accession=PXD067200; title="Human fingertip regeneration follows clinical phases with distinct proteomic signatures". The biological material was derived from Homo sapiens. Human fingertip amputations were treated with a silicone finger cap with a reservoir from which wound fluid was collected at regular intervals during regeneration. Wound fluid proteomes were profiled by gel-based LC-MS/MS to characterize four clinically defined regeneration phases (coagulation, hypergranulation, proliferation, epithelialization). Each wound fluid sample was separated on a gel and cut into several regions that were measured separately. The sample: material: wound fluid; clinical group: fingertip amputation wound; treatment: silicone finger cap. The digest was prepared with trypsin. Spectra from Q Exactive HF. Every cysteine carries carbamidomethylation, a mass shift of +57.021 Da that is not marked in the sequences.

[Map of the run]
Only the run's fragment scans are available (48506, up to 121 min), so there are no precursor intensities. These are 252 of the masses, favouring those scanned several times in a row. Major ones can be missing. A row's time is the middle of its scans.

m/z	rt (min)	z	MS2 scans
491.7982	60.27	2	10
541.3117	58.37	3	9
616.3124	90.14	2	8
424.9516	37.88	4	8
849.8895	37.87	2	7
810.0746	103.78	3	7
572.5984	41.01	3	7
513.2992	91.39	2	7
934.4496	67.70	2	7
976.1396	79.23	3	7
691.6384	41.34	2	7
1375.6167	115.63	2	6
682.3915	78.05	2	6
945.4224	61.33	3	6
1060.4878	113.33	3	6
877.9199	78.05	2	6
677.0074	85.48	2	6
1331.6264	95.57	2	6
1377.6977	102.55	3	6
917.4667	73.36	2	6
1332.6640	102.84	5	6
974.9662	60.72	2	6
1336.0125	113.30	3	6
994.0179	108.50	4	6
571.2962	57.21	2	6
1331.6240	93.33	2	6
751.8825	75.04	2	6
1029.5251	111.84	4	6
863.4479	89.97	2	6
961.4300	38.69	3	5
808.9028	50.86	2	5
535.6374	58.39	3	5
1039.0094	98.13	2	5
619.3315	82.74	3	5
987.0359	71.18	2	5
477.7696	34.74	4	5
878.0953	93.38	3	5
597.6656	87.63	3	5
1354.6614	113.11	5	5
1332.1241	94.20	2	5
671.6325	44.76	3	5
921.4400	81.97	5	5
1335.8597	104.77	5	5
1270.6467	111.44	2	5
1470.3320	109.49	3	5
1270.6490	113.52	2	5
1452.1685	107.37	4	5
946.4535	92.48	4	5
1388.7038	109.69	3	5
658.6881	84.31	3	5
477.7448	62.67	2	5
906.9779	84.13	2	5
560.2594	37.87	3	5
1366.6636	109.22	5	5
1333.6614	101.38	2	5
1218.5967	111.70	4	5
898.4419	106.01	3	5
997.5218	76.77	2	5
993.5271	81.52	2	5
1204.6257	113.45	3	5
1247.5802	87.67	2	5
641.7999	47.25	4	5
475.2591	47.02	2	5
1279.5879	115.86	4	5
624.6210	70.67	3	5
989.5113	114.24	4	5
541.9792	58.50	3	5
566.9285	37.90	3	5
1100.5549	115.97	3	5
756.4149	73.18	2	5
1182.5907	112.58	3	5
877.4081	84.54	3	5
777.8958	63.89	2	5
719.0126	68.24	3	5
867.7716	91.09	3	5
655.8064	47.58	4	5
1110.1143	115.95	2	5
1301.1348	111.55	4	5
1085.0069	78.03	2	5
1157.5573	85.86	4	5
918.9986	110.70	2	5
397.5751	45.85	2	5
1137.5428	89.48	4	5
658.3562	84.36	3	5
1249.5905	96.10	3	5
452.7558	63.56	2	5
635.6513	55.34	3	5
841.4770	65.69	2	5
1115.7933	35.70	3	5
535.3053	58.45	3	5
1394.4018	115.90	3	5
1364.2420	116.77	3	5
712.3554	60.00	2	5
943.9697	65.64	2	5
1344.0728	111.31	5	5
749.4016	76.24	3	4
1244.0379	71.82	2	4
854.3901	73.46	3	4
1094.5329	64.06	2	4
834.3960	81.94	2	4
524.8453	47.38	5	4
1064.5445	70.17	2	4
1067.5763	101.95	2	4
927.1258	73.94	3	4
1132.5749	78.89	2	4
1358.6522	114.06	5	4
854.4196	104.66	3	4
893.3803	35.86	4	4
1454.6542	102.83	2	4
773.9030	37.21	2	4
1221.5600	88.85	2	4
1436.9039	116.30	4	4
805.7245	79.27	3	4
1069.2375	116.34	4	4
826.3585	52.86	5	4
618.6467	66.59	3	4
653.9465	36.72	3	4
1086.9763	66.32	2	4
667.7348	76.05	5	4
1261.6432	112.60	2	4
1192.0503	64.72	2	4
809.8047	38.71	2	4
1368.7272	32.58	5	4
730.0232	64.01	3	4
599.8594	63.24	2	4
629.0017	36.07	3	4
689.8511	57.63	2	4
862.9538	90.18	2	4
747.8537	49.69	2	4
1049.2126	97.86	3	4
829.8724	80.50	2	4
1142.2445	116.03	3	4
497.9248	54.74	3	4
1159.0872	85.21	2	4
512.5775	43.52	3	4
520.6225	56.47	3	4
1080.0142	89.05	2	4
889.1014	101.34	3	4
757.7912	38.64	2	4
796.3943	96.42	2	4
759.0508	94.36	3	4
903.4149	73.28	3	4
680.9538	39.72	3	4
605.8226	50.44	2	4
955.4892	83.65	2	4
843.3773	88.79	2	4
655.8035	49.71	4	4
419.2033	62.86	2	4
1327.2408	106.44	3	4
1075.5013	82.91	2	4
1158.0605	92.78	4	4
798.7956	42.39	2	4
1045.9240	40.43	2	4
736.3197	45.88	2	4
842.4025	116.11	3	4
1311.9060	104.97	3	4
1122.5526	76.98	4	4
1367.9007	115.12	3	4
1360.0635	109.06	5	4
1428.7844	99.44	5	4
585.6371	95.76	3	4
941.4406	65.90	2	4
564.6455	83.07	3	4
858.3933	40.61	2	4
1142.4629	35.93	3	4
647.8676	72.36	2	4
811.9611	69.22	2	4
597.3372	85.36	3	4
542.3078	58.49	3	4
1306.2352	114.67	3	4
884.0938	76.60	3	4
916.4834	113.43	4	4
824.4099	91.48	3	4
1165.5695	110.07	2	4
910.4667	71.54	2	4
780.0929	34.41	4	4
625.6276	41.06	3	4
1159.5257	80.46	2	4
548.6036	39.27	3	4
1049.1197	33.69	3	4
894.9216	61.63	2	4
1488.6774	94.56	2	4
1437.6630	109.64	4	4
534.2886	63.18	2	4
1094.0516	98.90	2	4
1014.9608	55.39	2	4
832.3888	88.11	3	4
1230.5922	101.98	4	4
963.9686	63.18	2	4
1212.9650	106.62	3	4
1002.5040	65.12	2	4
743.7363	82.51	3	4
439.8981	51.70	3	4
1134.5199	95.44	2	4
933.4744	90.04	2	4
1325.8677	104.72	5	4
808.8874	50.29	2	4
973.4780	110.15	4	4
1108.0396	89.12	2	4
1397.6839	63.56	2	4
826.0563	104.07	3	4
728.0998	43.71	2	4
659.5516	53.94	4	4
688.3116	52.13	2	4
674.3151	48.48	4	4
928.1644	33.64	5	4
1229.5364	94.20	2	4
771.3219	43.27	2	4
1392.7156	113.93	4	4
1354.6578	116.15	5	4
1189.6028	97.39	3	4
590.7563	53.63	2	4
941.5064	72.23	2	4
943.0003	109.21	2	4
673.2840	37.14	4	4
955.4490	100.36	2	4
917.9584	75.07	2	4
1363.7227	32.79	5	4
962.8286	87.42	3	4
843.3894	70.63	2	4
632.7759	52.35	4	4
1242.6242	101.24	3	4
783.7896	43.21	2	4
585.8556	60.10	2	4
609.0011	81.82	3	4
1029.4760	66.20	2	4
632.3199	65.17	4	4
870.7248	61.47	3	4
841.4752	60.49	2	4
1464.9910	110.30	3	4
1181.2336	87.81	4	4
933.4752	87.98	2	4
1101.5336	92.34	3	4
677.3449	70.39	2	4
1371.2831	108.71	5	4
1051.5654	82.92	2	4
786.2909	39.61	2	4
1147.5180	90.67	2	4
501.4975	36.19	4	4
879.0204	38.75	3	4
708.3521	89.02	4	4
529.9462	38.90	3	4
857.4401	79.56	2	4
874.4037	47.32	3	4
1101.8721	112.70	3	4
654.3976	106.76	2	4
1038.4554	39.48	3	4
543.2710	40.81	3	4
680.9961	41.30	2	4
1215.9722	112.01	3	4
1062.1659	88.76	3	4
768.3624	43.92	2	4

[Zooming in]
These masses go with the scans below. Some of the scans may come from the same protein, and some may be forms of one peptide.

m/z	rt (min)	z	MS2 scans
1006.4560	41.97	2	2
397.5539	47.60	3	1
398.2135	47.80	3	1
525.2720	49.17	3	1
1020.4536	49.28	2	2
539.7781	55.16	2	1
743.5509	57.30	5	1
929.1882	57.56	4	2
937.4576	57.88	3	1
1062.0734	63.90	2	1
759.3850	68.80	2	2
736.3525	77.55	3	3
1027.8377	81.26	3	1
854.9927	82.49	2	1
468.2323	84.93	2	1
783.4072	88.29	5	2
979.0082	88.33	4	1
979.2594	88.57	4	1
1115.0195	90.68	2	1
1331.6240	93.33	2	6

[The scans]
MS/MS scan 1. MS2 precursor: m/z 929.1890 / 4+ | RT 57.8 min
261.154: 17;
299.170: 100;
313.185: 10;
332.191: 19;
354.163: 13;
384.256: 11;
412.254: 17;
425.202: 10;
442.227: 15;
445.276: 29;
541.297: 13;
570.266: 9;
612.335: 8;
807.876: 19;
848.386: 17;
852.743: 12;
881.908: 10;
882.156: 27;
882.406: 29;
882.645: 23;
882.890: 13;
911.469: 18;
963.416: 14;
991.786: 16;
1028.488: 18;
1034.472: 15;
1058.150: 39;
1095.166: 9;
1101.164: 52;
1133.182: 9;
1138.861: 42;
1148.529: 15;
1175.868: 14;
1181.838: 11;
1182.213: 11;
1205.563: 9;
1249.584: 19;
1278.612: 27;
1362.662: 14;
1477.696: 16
Interpreted peaks: 261.15 y2, 299.17 b3, 313.19 internal-AQL, 332.19 y3, 412.25 b4, 442.23 internal-AQLE, 445.28 y4, 541.30 b5, 612.34 b6, 807.88 y14++, 848.39 y7, 852.74 y22+++, 882.41 b8-H2O, 963.42 y8, 991.79 y25+++, 1028.49 b9, 1034.47 y26+++, 1058.15 y27+++, 1101.16 y28+++, 1138.86 y29+++, 1148.53 y10, 1249.58 y11, 1278.61 y22++, 1362.66 y12, 1477.70 y13
Plausible peptides:
1. VAQLEAQCQEPCKDTVQIHDITGKDCQDIANK as its M+1 isotope (highly likely)

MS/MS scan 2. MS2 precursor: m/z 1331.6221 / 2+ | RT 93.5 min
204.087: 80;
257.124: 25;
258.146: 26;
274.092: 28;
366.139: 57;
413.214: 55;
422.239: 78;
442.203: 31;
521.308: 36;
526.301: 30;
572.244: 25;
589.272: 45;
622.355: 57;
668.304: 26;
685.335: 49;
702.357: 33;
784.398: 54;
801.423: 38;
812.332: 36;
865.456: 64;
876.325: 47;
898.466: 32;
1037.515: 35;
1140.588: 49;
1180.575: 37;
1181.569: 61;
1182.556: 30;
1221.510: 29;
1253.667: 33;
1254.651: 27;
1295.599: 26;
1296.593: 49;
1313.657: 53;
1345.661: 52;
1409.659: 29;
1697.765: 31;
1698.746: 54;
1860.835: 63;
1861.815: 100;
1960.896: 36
Interpreted peaks: 257.12 internal-QQ, 258.15 y2-NH3, 422.24 y3, 442.20 b4, 521.31 y4, 572.24 b5-NH3, 589.27 b5, 622.36 y5, 685.34 b6-NH3, 702.36 b6, 784.40 b7-NH3, 801.42 b7, 865.46 y7, 1037.52 y9, 1181.57 y11, 1296.59 y12, 1409.66 y13, 1698.75 y15, 1861.82 y16, 1960.90 y17
Plausible peptides:
1. ANQQFLVYCEIDGSGN[Deamidated]GWTVFQK (highly likely)

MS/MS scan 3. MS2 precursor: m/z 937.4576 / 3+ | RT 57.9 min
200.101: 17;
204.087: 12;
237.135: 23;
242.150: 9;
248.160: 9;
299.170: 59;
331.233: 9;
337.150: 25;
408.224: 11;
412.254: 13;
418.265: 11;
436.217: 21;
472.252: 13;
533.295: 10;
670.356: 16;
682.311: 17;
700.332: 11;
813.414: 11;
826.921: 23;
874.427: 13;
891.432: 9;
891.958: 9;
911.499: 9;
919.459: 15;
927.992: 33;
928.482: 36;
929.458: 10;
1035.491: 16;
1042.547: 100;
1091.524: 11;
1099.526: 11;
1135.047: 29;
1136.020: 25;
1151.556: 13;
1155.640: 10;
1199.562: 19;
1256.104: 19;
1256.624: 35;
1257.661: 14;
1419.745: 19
Interpreted peaks: 299.17 b3, 412.25 b4, 418.27 y4, 533.30 y5, 670.36 y6, 891.96 y15++, 911.50 y8, 1091.52 y18-NH3++, 1256.62 y21++
Plausible peptides:
1. VAQLEAQCQEPCK[Trimethyl]DTVQIHDITGK (less likely)

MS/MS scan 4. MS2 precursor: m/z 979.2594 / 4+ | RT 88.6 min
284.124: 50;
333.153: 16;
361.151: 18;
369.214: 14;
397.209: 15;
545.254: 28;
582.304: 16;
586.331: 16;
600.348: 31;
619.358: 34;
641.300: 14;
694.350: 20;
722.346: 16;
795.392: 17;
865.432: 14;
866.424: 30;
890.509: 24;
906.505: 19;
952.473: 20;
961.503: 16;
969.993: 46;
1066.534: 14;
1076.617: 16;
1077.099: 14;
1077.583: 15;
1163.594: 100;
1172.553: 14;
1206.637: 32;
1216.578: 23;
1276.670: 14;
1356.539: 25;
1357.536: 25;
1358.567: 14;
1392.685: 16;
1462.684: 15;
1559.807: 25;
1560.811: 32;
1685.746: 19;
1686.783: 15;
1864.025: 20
Interpreted peaks: 619.36 y5, 641.30 b6, 890.51 y8, 1077.58 y19++, 1206.64 y11
Plausible peptides:
1. EGFGHLSPTGTTEFWLGNEK[Carbamyl]IHLISTQSAIPYALR (less likely)

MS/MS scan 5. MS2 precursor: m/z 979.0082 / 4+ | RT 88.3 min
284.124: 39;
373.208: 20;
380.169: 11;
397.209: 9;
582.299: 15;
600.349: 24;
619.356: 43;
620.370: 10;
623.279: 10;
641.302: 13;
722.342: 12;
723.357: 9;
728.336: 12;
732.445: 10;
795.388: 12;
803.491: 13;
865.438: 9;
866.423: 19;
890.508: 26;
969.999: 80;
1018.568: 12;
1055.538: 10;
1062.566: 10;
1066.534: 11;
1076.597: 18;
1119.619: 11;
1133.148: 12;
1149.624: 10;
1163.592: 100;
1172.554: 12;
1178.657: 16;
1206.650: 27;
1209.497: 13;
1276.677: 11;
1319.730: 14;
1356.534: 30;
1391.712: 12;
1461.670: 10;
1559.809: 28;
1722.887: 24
Interpreted peaks: 619.36 y5, 641.30 b6, 722.34 b14-H2O++, 728.34 b7, 732.45 y6, 803.49 y7, 865.44 b23+++, 890.51 y8, 1018.57 y9, 1062.57 y28+++, 1119.62 y10, 1172.55 b21++, 1206.65 y11, 1319.73 y12, 1461.67 b14
Plausible peptides:
1. EGFGHLSPTGTTEFWLGNEK[Acetyl]IHLISTQSAIPYALR (less likely)

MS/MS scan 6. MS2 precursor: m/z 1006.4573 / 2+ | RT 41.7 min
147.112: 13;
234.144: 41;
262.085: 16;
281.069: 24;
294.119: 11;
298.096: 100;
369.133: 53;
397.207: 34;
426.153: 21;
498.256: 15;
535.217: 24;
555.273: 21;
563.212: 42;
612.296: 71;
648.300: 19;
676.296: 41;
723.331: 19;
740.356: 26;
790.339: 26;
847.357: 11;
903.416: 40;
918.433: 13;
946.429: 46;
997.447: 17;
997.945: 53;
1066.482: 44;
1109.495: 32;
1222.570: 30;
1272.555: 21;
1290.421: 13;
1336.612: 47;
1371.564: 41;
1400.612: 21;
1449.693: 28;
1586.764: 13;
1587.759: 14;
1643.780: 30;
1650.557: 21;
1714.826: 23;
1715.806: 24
Interpreted peaks: 147.11 y1, 234.14 y2, 298.10 b2, 369.13 b3, 397.21 y3, 426.15 b4, 498.26 y4, 535.22 a5, 555.27 y5, 563.21 b5, 612.30 y6, 648.30 a6, 676.30 b6, 723.33 y7-NH3, 740.36 y7, 790.34 b7, 847.36 b8, 903.42 y8, 918.43 a9, 946.43 b9, 997.45 precursor-H2O++, 997.95 precursor-NH3++, 1066.48 y9, 1109.50 b10, 1222.57 y11, 1272.56 b11, 1336.61 y12, 1400.61 b12, 1449.69 y13, 1586.76 y14, 1587.76 y14 M+1, 1643.78 y15, 1714.83 y16
Plausible peptides:
1. CHAGHLNGVYYQGGTYSK (almost certain)

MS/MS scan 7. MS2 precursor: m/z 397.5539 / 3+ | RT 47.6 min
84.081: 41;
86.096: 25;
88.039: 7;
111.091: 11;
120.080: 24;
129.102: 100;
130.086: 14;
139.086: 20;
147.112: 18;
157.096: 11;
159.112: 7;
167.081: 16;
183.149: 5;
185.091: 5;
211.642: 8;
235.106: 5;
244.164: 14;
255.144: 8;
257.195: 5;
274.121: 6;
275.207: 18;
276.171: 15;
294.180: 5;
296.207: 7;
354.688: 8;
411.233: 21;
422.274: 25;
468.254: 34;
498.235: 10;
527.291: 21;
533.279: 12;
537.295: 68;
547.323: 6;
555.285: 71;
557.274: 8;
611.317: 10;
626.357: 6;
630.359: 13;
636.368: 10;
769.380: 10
Interpreted peaks: 84.08 K-NH3 immonium, 86.10 L/I immonium, 88.04 D immonium, 120.08 F immonium, 129.10 y1-H2O, 130.09 y1-NH3, 147.11 y1, 211.64 y3++, 257.20 y2-H2O, 275.21 y2, 276.17 internal-FK, 296.21 b2, 411.23 b3, 422.27 y3, 468.25 b4, 527.29 a5, 537.30 y4, 555.29 b5, 636.37 y5, 769.38 b7
Plausible peptides:
1. [Delta:H(2)C(2)]-RLDGSVDFKK (highly likely)

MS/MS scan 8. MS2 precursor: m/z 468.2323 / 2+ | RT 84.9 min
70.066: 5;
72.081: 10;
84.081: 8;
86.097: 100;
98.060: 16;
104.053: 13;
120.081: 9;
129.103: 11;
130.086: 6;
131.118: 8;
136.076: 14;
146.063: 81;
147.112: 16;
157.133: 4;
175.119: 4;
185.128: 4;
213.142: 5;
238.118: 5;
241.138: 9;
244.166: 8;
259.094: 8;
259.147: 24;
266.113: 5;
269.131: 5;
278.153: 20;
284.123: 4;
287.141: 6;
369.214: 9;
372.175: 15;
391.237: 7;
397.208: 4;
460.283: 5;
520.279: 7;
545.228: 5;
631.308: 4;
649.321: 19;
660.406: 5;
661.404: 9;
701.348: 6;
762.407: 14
Interpreted peaks: 84.08 K-NH3 immonium, 86.10 L/I immonium, 104.05 M immonium, 129.10 y1-H2O, 130.09 y1-NH3, 146.06 a1, 147.11 y1, 259.09 internal-EE, 259.15 a2, 269.13 b2-H2O, 278.15 y2, 287.14 b2, 372.18 internal-LEE, 391.24 y3, 520.28 y4, 545.23 b4, 631.31 y5-H2O, 649.32 y5, 762.41 y6
Plausible peptides:
1. [Delta:H(2)C(2)]-M[Oxidation]LEEIMK (highly likely)

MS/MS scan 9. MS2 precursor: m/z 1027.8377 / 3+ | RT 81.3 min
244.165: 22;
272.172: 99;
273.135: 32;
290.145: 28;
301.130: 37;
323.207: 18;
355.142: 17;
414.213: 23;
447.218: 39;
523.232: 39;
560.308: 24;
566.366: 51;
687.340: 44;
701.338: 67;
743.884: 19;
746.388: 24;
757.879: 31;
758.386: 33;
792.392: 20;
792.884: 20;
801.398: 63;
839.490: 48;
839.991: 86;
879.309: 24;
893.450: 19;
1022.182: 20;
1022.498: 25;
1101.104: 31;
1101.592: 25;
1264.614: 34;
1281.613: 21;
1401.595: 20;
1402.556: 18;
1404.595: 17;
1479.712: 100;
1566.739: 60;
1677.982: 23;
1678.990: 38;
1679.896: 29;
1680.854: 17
Interpreted peaks: 273.14 a2, 301.13 b2, 414.21 b3, 447.22 y4, 560.31 y5, 746.39 y6, 758.39 b12++, 893.45 y7, 1022.18 precursor-NH3+++, 1022.50 y8, 1281.61 y11, 1479.71 y13, 1566.74 y14
Plausible peptides:
1. NWIQYK[Trimethyl]EGFGHLSPTGTTEFWLGNEK (less likely)

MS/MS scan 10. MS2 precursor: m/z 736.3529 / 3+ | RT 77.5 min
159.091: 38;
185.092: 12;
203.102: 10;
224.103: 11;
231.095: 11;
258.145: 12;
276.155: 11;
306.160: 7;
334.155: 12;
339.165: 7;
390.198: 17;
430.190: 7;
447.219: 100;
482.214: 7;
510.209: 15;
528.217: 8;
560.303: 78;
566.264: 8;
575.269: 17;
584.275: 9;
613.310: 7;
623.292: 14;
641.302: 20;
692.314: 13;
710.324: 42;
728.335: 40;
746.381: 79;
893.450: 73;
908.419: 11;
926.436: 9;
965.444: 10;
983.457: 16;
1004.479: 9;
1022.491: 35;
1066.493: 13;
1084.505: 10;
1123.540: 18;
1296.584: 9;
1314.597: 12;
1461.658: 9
Interpreted peaks: 159.09 W immonium, 185.09 internal-SP, 203.10 internal-TT, 231.10 internal-TE, 258.15 y2-H2O, 276.16 y2, 306.16 internal-FW-CO, 334.16 internal-FW, 390.20 y3, 430.19 y4-NH3, 447.22 y4, 510.21 b5-H2O, 528.22 b5, 560.30 y5, 584.28 b12-H2O++, 613.31 a6, 623.29 b6-H2O, 641.30 b6, 710.32 b7-H2O, 728.34 b7, 746.38 y6, 893.45 y7, 908.42 b9-H2O, 926.44 b9, 965.44 b10-H2O, 983.46 b10, 1004.48 y8-H2O, 1022.49 y8, 1066.49 b11-H2O, 1084.51 b11, 1123.54 y9, 1296.58 b13-H2O, 1314.60 b13, 1461.66 b14
Plausible peptides:
1. EGFGHLSPTGTTEFWLGNEK (almost certain)

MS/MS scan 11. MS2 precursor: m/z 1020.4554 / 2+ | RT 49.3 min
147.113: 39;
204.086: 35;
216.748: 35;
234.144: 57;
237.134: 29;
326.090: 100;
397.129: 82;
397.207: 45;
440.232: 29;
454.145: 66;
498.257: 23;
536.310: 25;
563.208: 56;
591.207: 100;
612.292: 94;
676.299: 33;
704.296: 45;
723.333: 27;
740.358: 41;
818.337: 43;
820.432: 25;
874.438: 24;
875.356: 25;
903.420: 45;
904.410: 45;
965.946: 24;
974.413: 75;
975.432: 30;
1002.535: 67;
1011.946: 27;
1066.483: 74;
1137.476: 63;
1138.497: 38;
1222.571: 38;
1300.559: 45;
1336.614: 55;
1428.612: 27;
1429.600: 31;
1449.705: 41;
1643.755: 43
Against scan 6, this peptide measures about 28.00 Da heavier. Shared peaks include that scan's y6, y7, y8, y9, y11, y12, y13 and y15. Moved by the same mass: scan 6's b2 to 326.09, b3 to 397.13, b4 to 454.15, b5 to 591.21, b6 to 704.30.
Interpreted peaks: 147.11 y1, 234.14 y2, 326.09 b2, 397.13 b3, 397.21 y3, 454.15 b4, 498.26 y4, 591.21 b5, 612.29 y6, 676.30 a6, 704.30 b6, 723.33 y7-NH3, 740.36 y7, 818.34 b7, 875.36 b8, 903.42 y8, 974.41 b9, 1011.95 precursor-NH3++, 1066.48 y9, 1137.48 b10, 1222.57 y11, 1300.56 b11, 1336.61 y12, 1428.61 b12, 1449.71 y13, 1643.76 y15
Plausible peptides:
1. [Formyl]-CHAGHLNGVYYQGGTYSK (highly likely)

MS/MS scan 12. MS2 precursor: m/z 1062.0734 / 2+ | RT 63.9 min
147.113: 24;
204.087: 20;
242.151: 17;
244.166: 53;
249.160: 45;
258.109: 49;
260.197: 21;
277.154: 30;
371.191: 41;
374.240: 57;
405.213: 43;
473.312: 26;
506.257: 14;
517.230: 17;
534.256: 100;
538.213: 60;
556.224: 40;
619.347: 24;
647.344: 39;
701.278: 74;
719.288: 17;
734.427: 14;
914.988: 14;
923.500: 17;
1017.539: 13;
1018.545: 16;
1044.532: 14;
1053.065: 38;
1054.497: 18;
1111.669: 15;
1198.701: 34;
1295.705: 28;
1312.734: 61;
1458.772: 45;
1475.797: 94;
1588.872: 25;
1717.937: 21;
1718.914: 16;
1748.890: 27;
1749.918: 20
Interpreted peaks: 147.11 y1, 249.16 a2, 260.20 y2, 277.15 b2, 371.19 internal-LQE, 374.24 y3, 405.21 b3, 473.31 y4, 517.23 b4-NH3, 534.26 b4, 619.35 a5, 647.34 b5, 1053.07 precursor-H2O++, 1749.92 b14
Plausible peptides:
1. YLQEIYNSNNQK[Trimethyl]IVNLK (more likely than not)

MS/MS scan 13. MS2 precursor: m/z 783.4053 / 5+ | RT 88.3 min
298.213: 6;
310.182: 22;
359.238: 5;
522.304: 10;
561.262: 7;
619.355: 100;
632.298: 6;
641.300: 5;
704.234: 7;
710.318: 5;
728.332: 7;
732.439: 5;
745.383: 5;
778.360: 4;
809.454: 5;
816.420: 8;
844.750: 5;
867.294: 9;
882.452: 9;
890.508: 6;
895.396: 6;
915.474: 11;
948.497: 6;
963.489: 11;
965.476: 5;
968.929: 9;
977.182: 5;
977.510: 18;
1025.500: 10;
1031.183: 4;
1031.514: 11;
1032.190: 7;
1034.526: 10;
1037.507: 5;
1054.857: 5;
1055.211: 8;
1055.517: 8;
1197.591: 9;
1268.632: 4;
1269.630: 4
Interpreted peaks: 310.18 y5++, 359.24 y3, 522.30 y4, 619.36 y5, 641.30 b6, 710.32 b7-H2O, 728.33 b7, 732.44 y6, 890.51 y8, 977.51 y25+++, 1037.51 b28+++
Plausible peptides:
1. EGFGHLSPTGTTEFWLGNEK[Acetyl]IHLISTQSAIPYALR (less likely)

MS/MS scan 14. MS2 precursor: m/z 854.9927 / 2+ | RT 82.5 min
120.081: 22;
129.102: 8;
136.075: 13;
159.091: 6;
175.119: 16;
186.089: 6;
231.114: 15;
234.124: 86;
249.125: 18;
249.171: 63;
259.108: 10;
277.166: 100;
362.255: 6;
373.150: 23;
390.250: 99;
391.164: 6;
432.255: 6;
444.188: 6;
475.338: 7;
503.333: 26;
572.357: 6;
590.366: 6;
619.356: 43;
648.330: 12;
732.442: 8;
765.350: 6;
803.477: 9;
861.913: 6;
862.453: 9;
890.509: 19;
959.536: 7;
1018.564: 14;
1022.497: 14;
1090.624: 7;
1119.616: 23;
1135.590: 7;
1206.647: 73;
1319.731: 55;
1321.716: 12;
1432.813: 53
Interpreted peaks: 136.08 Y immonium, 175.12 y1, 249.17 a2, 277.17 b2, 362.26 a3, 390.25 b3, 475.34 a4, 503.33 b4, 572.36 b5-H2O, 590.37 b5, 619.36 y5, 732.44 y6, 803.48 y7, 890.51 y8, 959.54 b9-H2O, 1018.56 y9, 1090.62 b10, 1119.62 y10, 1206.65 y11, 1319.73 y12, 1432.81 y13
Plausible peptides:
1. [Delta:H(2)C(2)]-IHLISTQSAIPYALR (highly likely)

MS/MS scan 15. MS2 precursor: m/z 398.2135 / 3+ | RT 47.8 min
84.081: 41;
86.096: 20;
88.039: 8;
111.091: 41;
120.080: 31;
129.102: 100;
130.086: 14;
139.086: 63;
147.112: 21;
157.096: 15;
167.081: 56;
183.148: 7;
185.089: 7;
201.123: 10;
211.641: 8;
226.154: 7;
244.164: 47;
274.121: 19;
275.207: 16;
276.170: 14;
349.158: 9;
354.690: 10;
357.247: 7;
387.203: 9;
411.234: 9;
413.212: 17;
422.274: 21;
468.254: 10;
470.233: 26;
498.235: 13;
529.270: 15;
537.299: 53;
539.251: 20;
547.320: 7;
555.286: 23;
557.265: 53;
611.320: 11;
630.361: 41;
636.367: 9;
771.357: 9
Compared with scan 7, this peptide measures about 1.98 Da heavier. The peaks in common include that scan's y1, y2, y3, y3++, y4 and y5. Moved by the same mass: that scan's b3 to 413.21, b4 to 470.23, b5 to 557.27, b7 to 771.36.
Interpreted peaks: 84.08 K-NH3 immonium, 86.10 L/I immonium, 88.04 D immonium, 120.08 F immonium, 129.10 y1-H2O, 130.09 y1-NH3, 147.11 y1, 211.64 y3++, 275.21 y2, 413.21 b3, 422.27 y3, 470.23 b4, 529.27 a5, 537.30 y4, 539.25 b5-H2O, 557.27 b5, 636.37 y5, 771.36 b7
Plausible peptides:
1. [Formyl]-RLDGSVDFKK (highly likely)

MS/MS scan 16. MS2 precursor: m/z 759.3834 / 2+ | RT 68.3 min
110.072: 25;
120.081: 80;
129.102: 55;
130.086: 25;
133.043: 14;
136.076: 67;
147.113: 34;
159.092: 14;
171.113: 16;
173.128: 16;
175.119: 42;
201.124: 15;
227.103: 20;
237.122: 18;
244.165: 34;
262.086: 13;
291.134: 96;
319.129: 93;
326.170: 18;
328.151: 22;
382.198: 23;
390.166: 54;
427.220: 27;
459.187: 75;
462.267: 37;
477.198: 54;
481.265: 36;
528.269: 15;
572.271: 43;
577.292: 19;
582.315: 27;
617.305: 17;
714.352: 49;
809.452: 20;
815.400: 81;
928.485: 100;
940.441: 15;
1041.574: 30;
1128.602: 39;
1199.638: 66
Interpreted peaks: 110.07 H immonium, 136.08 Y immonium, 173.13 internal-SI-CO, 175.12 y1, 201.12 internal-SI, 291.13 a2, 319.13 b2, 390.17 b3, 459.19 b4-H2O, 462.27 y4, 477.20 b4, 572.27 b10++, 577.29 y5, 714.35 y6, 815.40 y7, 928.49 y8, 1041.57 y9, 1128.60 y10, 1199.64 y11
Plausible peptides:
1. [Delta:H(2)C(2)]-YEASILTHDSSIR (highly likely)

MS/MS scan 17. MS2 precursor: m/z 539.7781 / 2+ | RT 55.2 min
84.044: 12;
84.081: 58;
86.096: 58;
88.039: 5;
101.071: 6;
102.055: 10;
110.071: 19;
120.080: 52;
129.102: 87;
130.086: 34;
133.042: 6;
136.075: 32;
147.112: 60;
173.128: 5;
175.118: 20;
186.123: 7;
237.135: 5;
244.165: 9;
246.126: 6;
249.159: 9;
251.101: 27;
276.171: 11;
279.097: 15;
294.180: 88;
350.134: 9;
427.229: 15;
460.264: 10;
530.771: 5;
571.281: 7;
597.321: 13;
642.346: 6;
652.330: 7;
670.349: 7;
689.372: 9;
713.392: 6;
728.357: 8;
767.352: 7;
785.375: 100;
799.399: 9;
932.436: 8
Interpreted peaks: 84.08 K-NH3 immonium, 86.10 L/I immonium, 88.04 D immonium, 120.08 F immonium, 129.10 y1-H2O, 130.09 y1-NH3, 147.11 y1, 246.13 y4-NH3++, 276.17 y2-H2O, 294.18 y2, 427.23 b3, 530.77 precursor-H2O++, 571.28 b5, 652.33 y6, 670.35 b6, 767.35 y7, 785.38 b7, 932.44 b8
Plausible peptides:
1. [Acetyl]-RLDGSVDFK (more likely than not)

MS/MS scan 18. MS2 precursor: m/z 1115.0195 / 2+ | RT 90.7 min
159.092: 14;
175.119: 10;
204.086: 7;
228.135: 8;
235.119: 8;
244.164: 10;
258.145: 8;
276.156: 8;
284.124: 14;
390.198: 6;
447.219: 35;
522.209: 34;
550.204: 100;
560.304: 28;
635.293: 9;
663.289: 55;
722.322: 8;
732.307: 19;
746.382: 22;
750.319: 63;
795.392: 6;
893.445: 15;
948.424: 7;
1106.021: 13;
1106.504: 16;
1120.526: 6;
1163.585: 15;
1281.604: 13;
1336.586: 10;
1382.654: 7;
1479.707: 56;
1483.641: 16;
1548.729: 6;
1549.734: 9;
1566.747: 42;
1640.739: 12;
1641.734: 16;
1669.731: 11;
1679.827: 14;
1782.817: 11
Against scan 10, the neutral mass is about 21.99 Da heavier. Recurring here: scan 10's y2, y3, y4, y5, y6 and y7. Shifted by that mass: that scan's b5 to 550.20, b6 to 663.29, b7 to 750.32, b9 to 948.42, b11 to 1106.50.
Interpreted peaks: 159.09 W immonium, 258.15 y2-H2O, 276.16 y2, 390.20 y3, 447.22 y4, 522.21 a5, 550.20 b5, 560.30 y5, 635.29 a6, 663.29 b6, 722.32 a7, 732.31 b7-H2O, 746.38 y6, 750.32 b7, 893.45 y7, 948.42 b9, 1106.02 precursor-H2O++, 1106.50 b11, 1281.60 y11, 1336.59 b13, 1382.65 y12, 1479.71 y13, 1483.64 b14, 1548.73 y14-H2O, 1549.73 y14-NH3, 1566.75 y14, 1641.73 a15, 1669.73 b15, 1679.83 y15, 1782.82 b16
Plausible peptides:
1. EGFGHLSPTGTTEFWLGNEK with a sodium ion in place of a proton (+21.982 Da) (unlocalised) (highly likely)

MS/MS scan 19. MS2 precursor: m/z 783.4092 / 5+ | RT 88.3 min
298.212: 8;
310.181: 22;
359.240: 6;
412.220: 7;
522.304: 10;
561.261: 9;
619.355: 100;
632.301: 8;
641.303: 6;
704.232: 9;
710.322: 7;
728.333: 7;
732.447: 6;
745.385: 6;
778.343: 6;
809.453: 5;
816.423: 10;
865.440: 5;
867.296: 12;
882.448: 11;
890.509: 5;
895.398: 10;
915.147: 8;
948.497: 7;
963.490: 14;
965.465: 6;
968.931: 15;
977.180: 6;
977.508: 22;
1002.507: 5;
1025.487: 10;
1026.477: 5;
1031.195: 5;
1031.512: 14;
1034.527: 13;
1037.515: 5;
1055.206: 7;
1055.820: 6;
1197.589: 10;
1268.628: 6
Interpreted peaks: 310.18 y5++, 359.24 y3, 522.30 y4, 619.36 y5, 641.30 b6, 710.32 b7-H2O, 728.33 b7, 732.45 y6, 865.44 b23+++, 890.51 y8, 1037.52 b28+++
Plausible peptides:
1. EGFGHLSPTGTTEFWLGNEK[Trimethyl]IHLISTQSAIPYALR (less likely)

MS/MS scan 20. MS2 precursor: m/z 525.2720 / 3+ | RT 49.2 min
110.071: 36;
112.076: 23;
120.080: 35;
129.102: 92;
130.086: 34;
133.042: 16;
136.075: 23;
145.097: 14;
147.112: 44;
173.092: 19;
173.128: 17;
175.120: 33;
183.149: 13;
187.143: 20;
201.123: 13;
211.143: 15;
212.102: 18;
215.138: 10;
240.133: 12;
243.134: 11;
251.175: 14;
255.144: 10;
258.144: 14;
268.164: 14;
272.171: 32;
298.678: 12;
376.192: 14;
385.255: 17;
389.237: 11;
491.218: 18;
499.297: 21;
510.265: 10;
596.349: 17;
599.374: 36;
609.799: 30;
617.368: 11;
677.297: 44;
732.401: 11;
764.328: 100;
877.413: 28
Interpreted peaks: 110.07 H immonium, 129.10 y1-H2O, 130.09 y1-NH3, 147.11 y1, 201.12 y2-NH3, 215.14 a2, 243.13 b2, 258.14 y3-NH3, 609.80 y12++
Plausible peptides:
1. [Formyl]-LTIGEGQQHHLGGAK (less likely)
2. LT[Formyl]IGEGQQHHLGGAK (less likely)

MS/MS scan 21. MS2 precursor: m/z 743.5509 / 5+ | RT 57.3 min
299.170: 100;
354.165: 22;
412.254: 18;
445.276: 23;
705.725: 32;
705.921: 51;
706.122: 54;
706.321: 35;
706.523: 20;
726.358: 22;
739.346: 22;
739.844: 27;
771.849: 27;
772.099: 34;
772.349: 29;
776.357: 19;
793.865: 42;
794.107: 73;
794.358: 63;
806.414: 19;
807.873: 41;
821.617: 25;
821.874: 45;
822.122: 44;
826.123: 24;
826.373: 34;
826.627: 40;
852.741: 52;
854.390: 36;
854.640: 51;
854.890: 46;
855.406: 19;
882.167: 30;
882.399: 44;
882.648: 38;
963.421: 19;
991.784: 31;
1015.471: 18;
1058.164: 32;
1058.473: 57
Interpreted peaks: 299.17 b3, 412.25 b4, 445.28 y4, 739.35 y13++, 739.84 y13++ M+1, 771.85 b13++, 772.35 b13++ M+1, 807.87 y14++, 852.74 y22+++, 855.41 y15-H2O++, 882.40 b8-H2O, 963.42 y8, 991.78 y25+++
Plausible peptides:
1. VAQLEAQCQEPCKDTVQIHDITGKDCQDIANK as its M+1 isotope (about even)
2. VAQLEAQCQ[Deamidated]EPCKDTVQIHDITGKDCQDIANK (less likely)
3. VAQLEAQ[Deamidated]CQEPCKDTVQIHDITGKDCQDIANK (less likely)
4. VAQLEAQCQEPCKDTVQ[Deamidated]IHDITGKDCQDIANK (less likely)

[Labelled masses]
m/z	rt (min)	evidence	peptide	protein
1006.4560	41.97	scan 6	CHAGHLNGVYYQGGTYSK	FGG
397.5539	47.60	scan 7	[Delta:H(2)C(2)]-RLDGSVDFKK	FGG
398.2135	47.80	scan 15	[Formyl]-RLDGSVDFKK	FGG
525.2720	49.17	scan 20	[Formyl]-LTIGEGQQHHLGGAK (only a guess)	FGG, if the peptide is right
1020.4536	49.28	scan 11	[Formyl]-CHAGHLNGVYYQGGTYSK	FGG
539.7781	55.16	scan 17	[Acetyl]-RLDGSVDFK (uncertain)	FGG, if the peptide is right
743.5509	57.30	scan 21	VAQLEAQCQEPCKDTVQIHDITGKDCQDIANK as its M+1 isotope (modification uncertain)	FGG
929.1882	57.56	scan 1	VAQLEAQCQEPCKDTVQIHDITGKDCQDIANK as its M+1 isotope	FGG
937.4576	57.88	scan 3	VAQLEAQCQEPCK[Trimethyl]DTVQIHDITGK (only a guess)	FGG, if the peptide is right
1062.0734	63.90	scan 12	YLQEIYNSNNQK[Trimethyl]IVNLK (uncertain)	FGG, if the peptide is right
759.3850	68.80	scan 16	[Delta:H(2)C(2)]-YEASILTHDSSIR	FGG
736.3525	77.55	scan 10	EGFGHLSPTGTTEFWLGNEK	FGG
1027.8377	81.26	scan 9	NWIQYK[Trimethyl]EGFGHLSPTGTTEFWLGNEK (only a guess)	FGG, if the peptide is right
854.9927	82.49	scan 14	[Delta:H(2)C(2)]-IHLISTQSAIPYALR	FGG
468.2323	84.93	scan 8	[Delta:H(2)C(2)]-M[Oxidation]LEEIMK	FGG
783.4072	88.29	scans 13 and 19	EGFGHLSPTGTTEFWLGNEK[Trimethyl]IHLISTQSAIPYALR (only a guess)	FGG, if the peptide is right
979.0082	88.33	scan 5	EGFGHLSPTGTTEFWLGNEK[Acetyl]IHLISTQSAIPYALR (only a guess)	FGG, if the peptide is right
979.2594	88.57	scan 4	EGFGHLSPTGTTEFWLGNEK[Carbamyl]IHLISTQSAIPYALR (only a guess)	FGG, if the peptide is right
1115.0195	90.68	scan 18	EGFGHLSPTGTTEFWLGNEK + a sodium ion in place of a proton (+21.982 Da) (site open)	FGG
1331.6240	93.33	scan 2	ANQQFLVYCEIDGSGN[Deamidated]GWTVFQK	FGG

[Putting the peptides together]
- Scans 1, 2, 6, 7, 8, 10, 11, 14, 15, 16, 18 and 21: 8 peptides of Fibrinogen gamma chain (FGG, P02679). These scans cover residues 115-134, 154-185, 200-232, 239-273 and 365-382 of its 453 residues. Scans 3, 4, 5, 9, 12, 13, 17, 19 and 20 may belong here too.